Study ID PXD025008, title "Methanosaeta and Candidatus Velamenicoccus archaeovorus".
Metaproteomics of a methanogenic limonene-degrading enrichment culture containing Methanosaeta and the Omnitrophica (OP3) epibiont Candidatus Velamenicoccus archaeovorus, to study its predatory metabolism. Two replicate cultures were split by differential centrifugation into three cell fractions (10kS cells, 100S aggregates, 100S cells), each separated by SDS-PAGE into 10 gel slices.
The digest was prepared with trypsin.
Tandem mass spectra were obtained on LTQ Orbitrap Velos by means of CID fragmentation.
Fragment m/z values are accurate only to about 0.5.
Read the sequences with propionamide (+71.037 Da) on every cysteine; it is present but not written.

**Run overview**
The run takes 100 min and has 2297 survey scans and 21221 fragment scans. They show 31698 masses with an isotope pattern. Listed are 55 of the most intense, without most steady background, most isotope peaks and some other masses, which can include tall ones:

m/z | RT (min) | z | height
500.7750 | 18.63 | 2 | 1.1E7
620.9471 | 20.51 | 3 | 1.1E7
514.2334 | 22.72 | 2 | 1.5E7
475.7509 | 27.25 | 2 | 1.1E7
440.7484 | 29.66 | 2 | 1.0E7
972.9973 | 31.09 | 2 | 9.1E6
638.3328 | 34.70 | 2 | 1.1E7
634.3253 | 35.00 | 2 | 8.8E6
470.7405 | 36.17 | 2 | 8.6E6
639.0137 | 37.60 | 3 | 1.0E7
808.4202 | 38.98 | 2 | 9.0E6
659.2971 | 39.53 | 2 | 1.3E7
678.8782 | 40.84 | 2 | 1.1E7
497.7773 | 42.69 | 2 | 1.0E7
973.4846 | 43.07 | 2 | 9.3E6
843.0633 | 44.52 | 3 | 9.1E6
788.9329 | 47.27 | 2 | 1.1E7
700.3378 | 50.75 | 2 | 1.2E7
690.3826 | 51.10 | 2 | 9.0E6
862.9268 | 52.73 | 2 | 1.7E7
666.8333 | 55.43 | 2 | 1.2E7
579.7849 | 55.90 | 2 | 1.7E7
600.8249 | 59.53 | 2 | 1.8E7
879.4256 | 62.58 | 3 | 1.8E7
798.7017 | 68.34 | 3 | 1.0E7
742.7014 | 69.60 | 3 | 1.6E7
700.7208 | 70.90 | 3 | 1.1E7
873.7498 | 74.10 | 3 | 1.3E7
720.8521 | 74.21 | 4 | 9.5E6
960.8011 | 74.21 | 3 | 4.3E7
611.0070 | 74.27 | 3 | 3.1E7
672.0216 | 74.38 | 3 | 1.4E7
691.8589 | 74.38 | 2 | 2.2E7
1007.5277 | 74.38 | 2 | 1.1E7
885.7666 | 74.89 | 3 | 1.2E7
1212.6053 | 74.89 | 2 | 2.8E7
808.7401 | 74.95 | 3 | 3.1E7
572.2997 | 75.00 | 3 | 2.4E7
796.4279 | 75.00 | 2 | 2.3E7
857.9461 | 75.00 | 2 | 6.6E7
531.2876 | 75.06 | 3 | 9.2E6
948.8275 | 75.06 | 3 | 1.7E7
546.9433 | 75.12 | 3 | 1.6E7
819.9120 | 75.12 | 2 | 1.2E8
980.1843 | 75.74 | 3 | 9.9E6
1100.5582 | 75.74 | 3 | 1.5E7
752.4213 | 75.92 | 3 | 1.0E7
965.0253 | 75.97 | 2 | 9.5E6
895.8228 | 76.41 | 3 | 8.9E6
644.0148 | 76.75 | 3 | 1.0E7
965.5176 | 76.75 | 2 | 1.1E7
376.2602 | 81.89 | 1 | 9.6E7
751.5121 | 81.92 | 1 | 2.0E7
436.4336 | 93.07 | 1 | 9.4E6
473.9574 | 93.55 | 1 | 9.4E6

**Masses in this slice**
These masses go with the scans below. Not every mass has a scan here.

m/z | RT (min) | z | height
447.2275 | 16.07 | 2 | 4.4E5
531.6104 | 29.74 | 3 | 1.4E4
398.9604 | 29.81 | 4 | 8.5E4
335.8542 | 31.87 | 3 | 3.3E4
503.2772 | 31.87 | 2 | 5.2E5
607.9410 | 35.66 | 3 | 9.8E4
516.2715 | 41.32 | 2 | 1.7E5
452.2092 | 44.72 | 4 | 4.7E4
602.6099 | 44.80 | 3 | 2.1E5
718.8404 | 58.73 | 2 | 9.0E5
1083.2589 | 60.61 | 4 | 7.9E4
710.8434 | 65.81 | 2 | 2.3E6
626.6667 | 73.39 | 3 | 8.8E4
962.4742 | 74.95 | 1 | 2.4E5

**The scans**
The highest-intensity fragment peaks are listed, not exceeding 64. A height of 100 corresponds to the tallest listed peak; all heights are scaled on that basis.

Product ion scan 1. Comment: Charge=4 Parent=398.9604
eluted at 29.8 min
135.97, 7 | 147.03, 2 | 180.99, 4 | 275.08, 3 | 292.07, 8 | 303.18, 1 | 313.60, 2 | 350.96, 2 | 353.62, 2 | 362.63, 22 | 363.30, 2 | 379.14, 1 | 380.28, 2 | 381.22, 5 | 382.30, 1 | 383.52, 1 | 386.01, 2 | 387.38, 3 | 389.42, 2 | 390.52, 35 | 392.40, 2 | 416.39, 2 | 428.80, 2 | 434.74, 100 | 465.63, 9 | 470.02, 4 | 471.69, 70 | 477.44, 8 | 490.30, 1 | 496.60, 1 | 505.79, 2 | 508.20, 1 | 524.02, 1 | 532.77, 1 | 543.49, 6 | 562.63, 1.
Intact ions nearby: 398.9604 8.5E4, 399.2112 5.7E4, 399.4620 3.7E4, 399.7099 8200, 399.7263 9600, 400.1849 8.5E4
Fragment annotation: y3 (416.39); y8++ (470.02); y9++ (543.49); y9+++ (362.63); y11+++ (434.74); y12+++ (477.44); b2 (292.07); b2-NH3 (275.08)
Best match: YQSEFHGTNLLKR, probability 0.85

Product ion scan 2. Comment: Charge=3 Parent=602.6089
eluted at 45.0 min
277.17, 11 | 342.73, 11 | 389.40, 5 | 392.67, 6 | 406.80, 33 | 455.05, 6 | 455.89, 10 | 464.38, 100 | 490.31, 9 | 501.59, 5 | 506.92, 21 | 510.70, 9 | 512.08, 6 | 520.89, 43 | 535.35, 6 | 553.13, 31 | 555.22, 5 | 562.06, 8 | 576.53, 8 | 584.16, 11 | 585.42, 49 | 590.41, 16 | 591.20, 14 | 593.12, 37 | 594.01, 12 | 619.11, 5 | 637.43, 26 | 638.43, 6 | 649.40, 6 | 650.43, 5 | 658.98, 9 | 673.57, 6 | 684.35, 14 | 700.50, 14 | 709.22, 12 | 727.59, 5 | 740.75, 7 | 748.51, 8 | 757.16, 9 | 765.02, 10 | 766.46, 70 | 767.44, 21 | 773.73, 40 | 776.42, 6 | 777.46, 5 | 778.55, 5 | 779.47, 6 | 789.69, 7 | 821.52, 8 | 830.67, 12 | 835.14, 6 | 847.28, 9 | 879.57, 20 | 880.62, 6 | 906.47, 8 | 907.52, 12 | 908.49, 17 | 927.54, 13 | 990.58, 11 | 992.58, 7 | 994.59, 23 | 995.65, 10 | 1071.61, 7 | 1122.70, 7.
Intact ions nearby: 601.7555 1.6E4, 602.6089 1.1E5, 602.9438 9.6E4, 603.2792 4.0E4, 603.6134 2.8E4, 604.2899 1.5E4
Fragment annotation: y3 (389.40); y4 (490.31); y5 (637.43); y6 (766.46); y7 (879.57); y8 (994.59); y9 (1122.70); y9++ (562.06); y13++ (835.14); b4++ (277.17); b5 (684.35); b5++ (342.73); b6++ (406.80); b7 (927.54); b7++ (464.38); b8++ (520.89); b9++ (585.42); b10++ (658.98); b13++ (830.67); y6-H2O (748.51); b4-H2O (535.35); b9-H2O++ (576.53); b11-H2O++ (700.50); b13-H2O++ (821.52); y5 13C (638.43); y6 13C (767.44); y7 13C (880.62); y8 13C (995.65)
Best match: HYHDMQDIEFTIEK, probability 0.99

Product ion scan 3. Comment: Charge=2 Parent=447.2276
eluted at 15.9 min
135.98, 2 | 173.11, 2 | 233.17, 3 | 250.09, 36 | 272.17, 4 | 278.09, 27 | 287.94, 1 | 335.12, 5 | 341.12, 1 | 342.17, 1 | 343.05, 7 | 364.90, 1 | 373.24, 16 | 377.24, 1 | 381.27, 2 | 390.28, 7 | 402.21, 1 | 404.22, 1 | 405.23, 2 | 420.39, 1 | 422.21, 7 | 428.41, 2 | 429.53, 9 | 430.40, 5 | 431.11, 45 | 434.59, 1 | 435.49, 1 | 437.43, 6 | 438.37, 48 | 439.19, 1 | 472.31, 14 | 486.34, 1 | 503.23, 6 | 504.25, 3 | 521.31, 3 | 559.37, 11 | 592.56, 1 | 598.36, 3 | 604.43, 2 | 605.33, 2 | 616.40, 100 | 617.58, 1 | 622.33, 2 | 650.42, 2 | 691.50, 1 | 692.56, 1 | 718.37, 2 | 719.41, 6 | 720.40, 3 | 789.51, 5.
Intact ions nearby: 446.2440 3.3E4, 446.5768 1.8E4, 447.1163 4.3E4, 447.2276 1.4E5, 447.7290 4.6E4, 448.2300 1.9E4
Fragment annotation: y2 (272.17); y3 (373.24); y4 (472.31); y5 (559.37); y6 (616.40); y7++ (390.28); b2 (278.09); b3 (335.12); b4 (422.21); b5 (521.31); b7 (719.41); y6-H2O (598.36); y7-H2O++ (381.27); b5-H2O (503.23); b6-H2O (604.43); a2 (250.09); prec-H2O++ (438.37); y6 13C (617.58); b7 13C (720.40)
Best match: NYGSVTPR, probability 0.99

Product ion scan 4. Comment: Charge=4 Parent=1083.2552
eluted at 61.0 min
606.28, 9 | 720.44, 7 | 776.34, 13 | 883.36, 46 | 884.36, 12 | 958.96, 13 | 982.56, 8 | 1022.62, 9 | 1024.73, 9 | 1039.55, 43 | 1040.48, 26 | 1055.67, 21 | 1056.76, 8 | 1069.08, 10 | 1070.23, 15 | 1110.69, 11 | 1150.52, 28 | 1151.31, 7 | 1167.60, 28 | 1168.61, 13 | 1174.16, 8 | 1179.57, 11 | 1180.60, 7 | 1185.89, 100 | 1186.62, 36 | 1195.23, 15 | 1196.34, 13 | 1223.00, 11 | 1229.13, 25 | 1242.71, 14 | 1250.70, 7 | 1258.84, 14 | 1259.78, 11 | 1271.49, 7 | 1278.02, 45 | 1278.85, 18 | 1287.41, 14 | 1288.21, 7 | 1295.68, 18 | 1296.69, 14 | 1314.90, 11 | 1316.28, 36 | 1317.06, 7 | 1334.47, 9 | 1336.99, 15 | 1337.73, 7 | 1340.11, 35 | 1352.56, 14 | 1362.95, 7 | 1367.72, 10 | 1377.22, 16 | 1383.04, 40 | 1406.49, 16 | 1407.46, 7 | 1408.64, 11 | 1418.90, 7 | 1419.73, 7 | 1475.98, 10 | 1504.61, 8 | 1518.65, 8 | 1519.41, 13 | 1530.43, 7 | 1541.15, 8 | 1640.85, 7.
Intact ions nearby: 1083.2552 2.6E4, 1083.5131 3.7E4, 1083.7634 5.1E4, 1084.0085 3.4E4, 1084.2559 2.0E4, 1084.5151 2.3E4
Fragment annotation: y5 (606.28); y6 (720.44); y7 (883.36); y8 (982.56); y9 (1039.55); y10 (1110.69); y11 (1167.60); y12 (1295.68); y13 (1408.64); y32+++ (1185.89); y34+++ (1278.02); y36+++ (1340.11); y37+++ (1383.04); y38+++ (1406.49); b7 (776.34); b27++ (1518.65); b35+++ (1271.49); b37+++ (1352.56); y11-NH3 (1150.52); y23-H2O++ (1250.70); y24++ or y35+++ (1316.28); y7 13C (884.36); y9 13C (1040.48); y11 13C (1168.61); y12 13C (1296.69)
Best match: IAEADFEPTFNAEYTIHDKNEVSSNVLQGAGVYNSQDTR, probability 0.99

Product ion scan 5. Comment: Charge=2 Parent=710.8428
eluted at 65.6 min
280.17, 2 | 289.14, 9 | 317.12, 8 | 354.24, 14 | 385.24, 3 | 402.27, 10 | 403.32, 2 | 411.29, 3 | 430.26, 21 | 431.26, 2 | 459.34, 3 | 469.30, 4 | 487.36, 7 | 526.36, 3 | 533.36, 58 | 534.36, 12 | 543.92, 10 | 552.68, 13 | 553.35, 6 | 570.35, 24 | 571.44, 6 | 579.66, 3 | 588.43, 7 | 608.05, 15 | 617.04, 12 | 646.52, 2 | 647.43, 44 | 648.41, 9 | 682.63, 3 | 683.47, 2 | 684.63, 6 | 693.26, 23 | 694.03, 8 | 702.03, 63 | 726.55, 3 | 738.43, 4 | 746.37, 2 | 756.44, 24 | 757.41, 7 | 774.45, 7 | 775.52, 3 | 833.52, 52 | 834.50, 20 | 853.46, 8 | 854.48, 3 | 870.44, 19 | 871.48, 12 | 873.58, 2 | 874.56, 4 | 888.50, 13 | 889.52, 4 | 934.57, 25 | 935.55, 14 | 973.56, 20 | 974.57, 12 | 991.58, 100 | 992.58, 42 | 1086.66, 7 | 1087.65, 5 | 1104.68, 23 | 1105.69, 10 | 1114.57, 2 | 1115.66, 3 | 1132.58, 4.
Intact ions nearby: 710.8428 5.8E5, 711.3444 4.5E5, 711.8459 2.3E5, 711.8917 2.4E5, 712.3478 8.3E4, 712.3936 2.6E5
Fragment annotation: y5 (533.36); y6 (647.43); y7 (833.52); y8 (934.57); y9 (991.58); y10 (1104.68); y12++ (617.04); b4 (317.12); b5 (430.26); b6 (487.36); b8 (774.45); b9 (888.50); b11 (1132.58); y9-H2O (973.56); y10-H2O (1086.66); y10-H2O++ (543.92); y12-H2O++ (608.05); b6-H2O (469.30); b7-H2O (570.35); b8-H2O (756.44); b9-H2O (870.44); b11-H2O (1114.57); b11-NH3 (1115.66); a5 (402.27); a6 (459.34); y3 or a4 (289.14); prec-H2O++ (702.03); b5 13C (431.26); y5 13C (534.36); b7-H2O 13C (571.44); y6 13C (648.41); b8-H2O 13C (757.41); b8 13C (775.52); y7 13C (834.50); b9 13C (889.52); y8 13C (935.55); y9 13C (992.58); y10 13C (1105.69)
Best match: GMGALGTWNPFGGR, probability 0.99

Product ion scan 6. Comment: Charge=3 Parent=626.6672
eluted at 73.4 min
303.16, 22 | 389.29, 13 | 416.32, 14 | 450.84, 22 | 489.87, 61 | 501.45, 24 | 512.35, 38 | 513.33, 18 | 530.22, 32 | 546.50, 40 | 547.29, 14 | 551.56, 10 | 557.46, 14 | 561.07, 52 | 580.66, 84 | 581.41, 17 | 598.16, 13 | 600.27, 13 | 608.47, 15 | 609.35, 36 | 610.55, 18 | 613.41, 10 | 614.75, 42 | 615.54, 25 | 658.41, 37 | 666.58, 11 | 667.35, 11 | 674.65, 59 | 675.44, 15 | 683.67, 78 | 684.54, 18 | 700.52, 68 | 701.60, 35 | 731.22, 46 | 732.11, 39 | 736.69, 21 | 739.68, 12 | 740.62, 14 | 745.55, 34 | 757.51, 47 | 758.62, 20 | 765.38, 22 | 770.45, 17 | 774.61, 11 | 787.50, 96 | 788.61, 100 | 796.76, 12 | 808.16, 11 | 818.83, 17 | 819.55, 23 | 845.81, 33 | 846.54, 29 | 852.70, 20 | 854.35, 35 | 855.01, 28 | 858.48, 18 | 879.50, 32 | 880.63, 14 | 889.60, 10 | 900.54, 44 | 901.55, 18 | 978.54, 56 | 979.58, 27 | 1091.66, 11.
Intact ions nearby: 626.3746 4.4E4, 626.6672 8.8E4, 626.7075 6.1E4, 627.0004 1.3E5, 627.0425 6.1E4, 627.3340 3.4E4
Fragment annotation: y2 (303.16); y3 (416.32); y4 (530.22); y5 (658.41); y6 (787.50); y7 (900.54); y7++ (450.84); y9++ (557.46); y11++ (666.58); y13++ (745.55); y14++ (818.83); y15++ (854.35); b4 (389.29); b8 (765.38); b9 (879.50); b10 (978.54); b10++ (489.87); b11 (1091.66); b11++ (546.50); b15++ (788.61); b16++ (852.70); y4-H2O (512.35); y6-NH3 (770.45); b9 13C (880.63); y7 13C (901.55); b10 13C (979.58)
Best match: VAAFSAAFNVIEQNIQR, probability 0.99

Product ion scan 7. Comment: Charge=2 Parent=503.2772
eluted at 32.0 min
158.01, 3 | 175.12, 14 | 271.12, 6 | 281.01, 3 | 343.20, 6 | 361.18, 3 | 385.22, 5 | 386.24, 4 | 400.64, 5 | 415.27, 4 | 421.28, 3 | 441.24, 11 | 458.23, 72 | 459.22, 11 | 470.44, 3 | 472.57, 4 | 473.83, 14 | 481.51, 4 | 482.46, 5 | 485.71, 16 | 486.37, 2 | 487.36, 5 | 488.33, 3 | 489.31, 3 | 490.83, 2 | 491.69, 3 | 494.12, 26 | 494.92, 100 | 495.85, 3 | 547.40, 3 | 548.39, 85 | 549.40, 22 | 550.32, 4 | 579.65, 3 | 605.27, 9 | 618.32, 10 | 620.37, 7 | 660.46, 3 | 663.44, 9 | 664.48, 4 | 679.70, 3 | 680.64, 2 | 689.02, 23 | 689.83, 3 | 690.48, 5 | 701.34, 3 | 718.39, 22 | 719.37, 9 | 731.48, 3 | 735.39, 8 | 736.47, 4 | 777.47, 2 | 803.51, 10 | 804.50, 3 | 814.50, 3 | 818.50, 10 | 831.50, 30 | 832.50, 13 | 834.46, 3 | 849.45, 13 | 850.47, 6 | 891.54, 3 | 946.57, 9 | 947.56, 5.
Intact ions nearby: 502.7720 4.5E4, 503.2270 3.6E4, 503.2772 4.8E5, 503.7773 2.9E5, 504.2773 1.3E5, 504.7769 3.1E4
Fragment annotation: y1 (175.12); y4 (548.39); y5 (663.44); y7 (849.45); b3 (343.20); b4 (458.23); b5 (605.27); b6 (718.39); b7 (831.50); y2-NH3 (271.12); b4-NH3 (441.24); b6-NH3 (701.34); b7-NH3 (814.50); a7 (803.51); prec-H2O++ (494.12); b4 13C (459.22); y4 13C (549.40); y5 13C (664.48); b6 13C (719.37); b7 13C (832.50); y7 13C (850.47)
Best match: RGEDFILR, probability 0.99

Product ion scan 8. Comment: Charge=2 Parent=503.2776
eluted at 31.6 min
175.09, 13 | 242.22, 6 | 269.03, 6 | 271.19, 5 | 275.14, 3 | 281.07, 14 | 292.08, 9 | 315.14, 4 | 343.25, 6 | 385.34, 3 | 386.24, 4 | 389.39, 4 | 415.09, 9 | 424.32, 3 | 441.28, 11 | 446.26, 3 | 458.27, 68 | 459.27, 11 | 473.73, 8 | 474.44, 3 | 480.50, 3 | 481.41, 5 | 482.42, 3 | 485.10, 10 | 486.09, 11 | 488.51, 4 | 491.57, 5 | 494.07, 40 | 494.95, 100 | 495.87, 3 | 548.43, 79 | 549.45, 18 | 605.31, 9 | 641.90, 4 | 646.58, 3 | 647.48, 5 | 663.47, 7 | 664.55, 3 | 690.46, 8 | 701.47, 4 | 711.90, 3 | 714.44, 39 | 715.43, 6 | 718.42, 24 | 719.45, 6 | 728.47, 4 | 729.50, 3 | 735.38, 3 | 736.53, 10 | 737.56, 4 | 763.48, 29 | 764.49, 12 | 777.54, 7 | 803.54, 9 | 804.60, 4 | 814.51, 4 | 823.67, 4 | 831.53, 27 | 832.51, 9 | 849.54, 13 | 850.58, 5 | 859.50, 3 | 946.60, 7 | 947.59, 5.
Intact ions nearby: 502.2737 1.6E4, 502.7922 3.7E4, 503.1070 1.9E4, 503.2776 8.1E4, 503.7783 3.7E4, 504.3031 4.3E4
The same precursor as scan 7 and at about the same time. The peaks in common include that scan's b4, b5, b6, b7, y1, y4, y5 and y7.
Fragment annotation: y1 (175.09); y4 (548.43); y5 (663.47); y7 (849.54); b3 (343.25); b4 (458.27); b5 (605.31); b6 (718.42); b7 (831.53); y2-NH3 (271.19); b4-NH3 (441.28); b6-NH3 (701.47); b7-NH3 (814.51); a3 (315.14); a6 (690.46); a7 (803.54); prec-H2O++ (494.07); b4 13C (459.27); y4 13C (549.45); y5 13C (664.55); b6 13C (719.45); y7 13C (850.58)
Best match: RGEDFILR, probability 0.99

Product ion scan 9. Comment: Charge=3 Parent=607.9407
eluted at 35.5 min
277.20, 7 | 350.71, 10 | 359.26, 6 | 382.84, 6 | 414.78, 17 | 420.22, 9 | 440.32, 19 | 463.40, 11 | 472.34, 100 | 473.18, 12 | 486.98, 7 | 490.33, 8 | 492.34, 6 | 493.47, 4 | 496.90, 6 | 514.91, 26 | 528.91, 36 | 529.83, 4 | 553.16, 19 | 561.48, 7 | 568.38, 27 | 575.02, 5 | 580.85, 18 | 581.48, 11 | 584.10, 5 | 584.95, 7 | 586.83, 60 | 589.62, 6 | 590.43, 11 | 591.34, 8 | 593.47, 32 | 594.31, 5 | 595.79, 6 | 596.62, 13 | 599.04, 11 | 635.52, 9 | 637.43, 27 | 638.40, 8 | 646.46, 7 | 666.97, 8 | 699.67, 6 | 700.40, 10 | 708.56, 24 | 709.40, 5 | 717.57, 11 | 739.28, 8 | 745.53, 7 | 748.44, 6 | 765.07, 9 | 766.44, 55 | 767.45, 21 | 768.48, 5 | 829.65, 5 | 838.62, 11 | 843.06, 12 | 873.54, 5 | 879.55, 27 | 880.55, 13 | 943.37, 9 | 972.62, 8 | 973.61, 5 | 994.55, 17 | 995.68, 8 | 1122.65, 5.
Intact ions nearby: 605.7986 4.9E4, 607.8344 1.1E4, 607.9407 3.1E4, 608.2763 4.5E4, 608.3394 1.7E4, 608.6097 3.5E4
Compared with scan 2, the neutral mass is about 16.00 Da heavier. Shared peaks include scan 2's b4++, y4, y5, y6, y7, y8 and y9. Shifted by that mass, divided by the ion's charge: scan 2's b5 to 700.40, b5++ to 350.71, b6++ to 414.78, b7 to 943.37, b7++ to 472.34.
Fragment annotation: y4 (490.33); y5 (637.43); y6 (766.44); y7 (879.55); y7++ (440.32); y8 (994.55); y9 (1122.65); y10++ (635.52); y13++ (843.06); b4 (553.16); b4++ (277.20); b5 (700.40); b5++ (350.71); b6++ (414.78); b7 (943.37); b7++ (472.34); b8++ (528.91); b9++ (593.47); b10++ (666.97); b11++ (717.57); b13++ (838.62); y6-H2O (748.44); b3-H2O (420.22); b7-H2O++ (463.40); b11-H2O++ (708.56); b12-H2O++ (765.07); y5 13C (638.40); y6 13C (767.45); y7 13C (880.55); y8 13C (995.68)
Best match: HYHDM[Oxidation]QDIEFTIEK, probability 0.99

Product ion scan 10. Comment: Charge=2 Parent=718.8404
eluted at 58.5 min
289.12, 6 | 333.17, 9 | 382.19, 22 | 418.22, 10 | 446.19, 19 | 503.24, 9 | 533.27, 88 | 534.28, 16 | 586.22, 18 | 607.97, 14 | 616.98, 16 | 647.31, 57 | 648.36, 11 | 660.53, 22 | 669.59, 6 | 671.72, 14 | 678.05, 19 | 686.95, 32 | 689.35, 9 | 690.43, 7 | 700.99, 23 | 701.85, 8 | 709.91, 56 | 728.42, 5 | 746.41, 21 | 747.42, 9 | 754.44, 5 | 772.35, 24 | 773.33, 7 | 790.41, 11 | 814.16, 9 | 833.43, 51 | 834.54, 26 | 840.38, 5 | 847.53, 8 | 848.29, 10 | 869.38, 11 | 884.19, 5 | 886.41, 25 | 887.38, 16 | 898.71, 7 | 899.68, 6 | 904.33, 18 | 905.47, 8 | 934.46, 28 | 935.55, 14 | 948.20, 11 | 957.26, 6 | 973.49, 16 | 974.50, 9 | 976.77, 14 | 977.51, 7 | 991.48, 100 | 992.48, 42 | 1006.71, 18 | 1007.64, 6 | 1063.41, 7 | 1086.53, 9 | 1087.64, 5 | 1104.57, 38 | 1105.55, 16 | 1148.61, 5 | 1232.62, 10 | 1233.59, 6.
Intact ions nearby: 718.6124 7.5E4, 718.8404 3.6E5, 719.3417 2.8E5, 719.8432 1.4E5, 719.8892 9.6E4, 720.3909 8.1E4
Compared with scan 5, this peptide measures about 16.00 Da heavier. Shared peaks include scan 5's y5, y6, y7, y8, y9, y10 and y12++. Shifted by that mass: scan 5's b4 to 333.17, b5 to 446.19, b6 to 503.24, b8 to 790.41, b9 to 904.33.
Fragment annotation: y3 (289.12); y5 (533.27); y6 (647.31); y7 (833.43); y8 (934.46); y9 (991.48); y10 (1104.57); y12 (1232.62); y12++ (616.98); b4 (333.17); b5 (446.19); b6 (503.24); b8 (790.41); b9 (904.33); b11 (1148.61); y10-H2O (1086.53); b7-H2O (586.22); b8-H2O (772.35); b9-H2O (886.41); a5 or y4-H2O (418.22); y9-H2O or a10 (973.49); prec-H2O++ (709.91); y5 13C (534.28); y6 13C (648.36); y7 13C (834.54); b9 13C (905.47); y8 13C (935.55); y9 13C (992.48); y10-H2O 13C (1087.64); y10 13C (1105.55); y12 13C (1233.59)
Best match: GM[Oxidation]GALGTWNPFGGR, probability 0.99

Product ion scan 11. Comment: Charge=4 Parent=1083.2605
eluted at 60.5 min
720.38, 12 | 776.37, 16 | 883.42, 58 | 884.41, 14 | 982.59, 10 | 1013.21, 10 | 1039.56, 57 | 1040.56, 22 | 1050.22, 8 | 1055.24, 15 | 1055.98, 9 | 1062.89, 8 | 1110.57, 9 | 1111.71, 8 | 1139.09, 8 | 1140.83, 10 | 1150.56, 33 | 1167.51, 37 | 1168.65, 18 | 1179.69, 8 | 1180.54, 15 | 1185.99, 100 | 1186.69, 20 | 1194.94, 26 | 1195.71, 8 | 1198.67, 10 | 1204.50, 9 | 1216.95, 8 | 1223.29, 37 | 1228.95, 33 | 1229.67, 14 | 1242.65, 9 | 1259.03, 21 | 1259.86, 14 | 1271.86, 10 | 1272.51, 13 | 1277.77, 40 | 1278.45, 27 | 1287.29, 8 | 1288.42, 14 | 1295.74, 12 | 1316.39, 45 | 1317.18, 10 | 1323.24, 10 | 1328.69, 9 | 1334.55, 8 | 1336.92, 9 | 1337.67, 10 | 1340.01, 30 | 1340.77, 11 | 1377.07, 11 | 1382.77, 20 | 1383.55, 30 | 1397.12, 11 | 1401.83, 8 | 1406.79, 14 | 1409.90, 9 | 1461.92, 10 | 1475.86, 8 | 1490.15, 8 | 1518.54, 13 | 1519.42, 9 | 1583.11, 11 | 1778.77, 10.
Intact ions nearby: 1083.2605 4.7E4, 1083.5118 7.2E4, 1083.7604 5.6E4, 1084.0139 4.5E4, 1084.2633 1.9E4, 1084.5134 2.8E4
The same precursor as scan 4. The peaks in common include that scan's y8, y9, y10, y11, y12, y32+++, y34+++ and y37+++.
Fragment annotation: y6 (720.38); y7 (883.42); y8 (982.59); y9 (1039.56); y10 (1110.57); y11 (1167.51); y12 (1295.74); y24++ (1316.39); y32+++ (1185.99); y33+++ (1228.95); y34+++ (1277.77); y37+++ (1382.77); b7 (776.37); b26++ (1461.92); b27++ (1518.54); b33+++ (1204.50); y17-NH3 (1778.77); y7 13C (884.41); y9 13C (1040.56); y10 13C (1111.71); y11 13C (1168.65)
Best match: IAEADFEPTFNAEYTIHDKNEVSSNVLQGAGVYNSQDTR, probability 0.90

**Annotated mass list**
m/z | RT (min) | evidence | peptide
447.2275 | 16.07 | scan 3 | NYGSVTPR
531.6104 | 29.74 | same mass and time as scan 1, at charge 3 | YQSEFHGTNLLKR
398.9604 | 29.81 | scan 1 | YQSEFHGTNLLKR
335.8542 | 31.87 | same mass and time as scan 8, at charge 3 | RGEDFILR
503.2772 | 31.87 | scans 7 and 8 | RGEDFILR
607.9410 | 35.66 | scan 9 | HYHDM[Oxidation]QDIEFTIEK
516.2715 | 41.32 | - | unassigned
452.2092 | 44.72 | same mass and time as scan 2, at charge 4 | HYHDMQDIEFTIEK
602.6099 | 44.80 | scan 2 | HYHDMQDIEFTIEK
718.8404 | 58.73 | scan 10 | GM[Oxidation]GALGTWNPFGGR
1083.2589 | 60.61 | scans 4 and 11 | IAEADFEPTFNAEYTIHDKNEVSSNVLQGAGVYNSQDTR
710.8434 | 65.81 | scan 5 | GMGALGTWNPFGGR
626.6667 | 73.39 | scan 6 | VAAFSAAFNVIEQNIQR
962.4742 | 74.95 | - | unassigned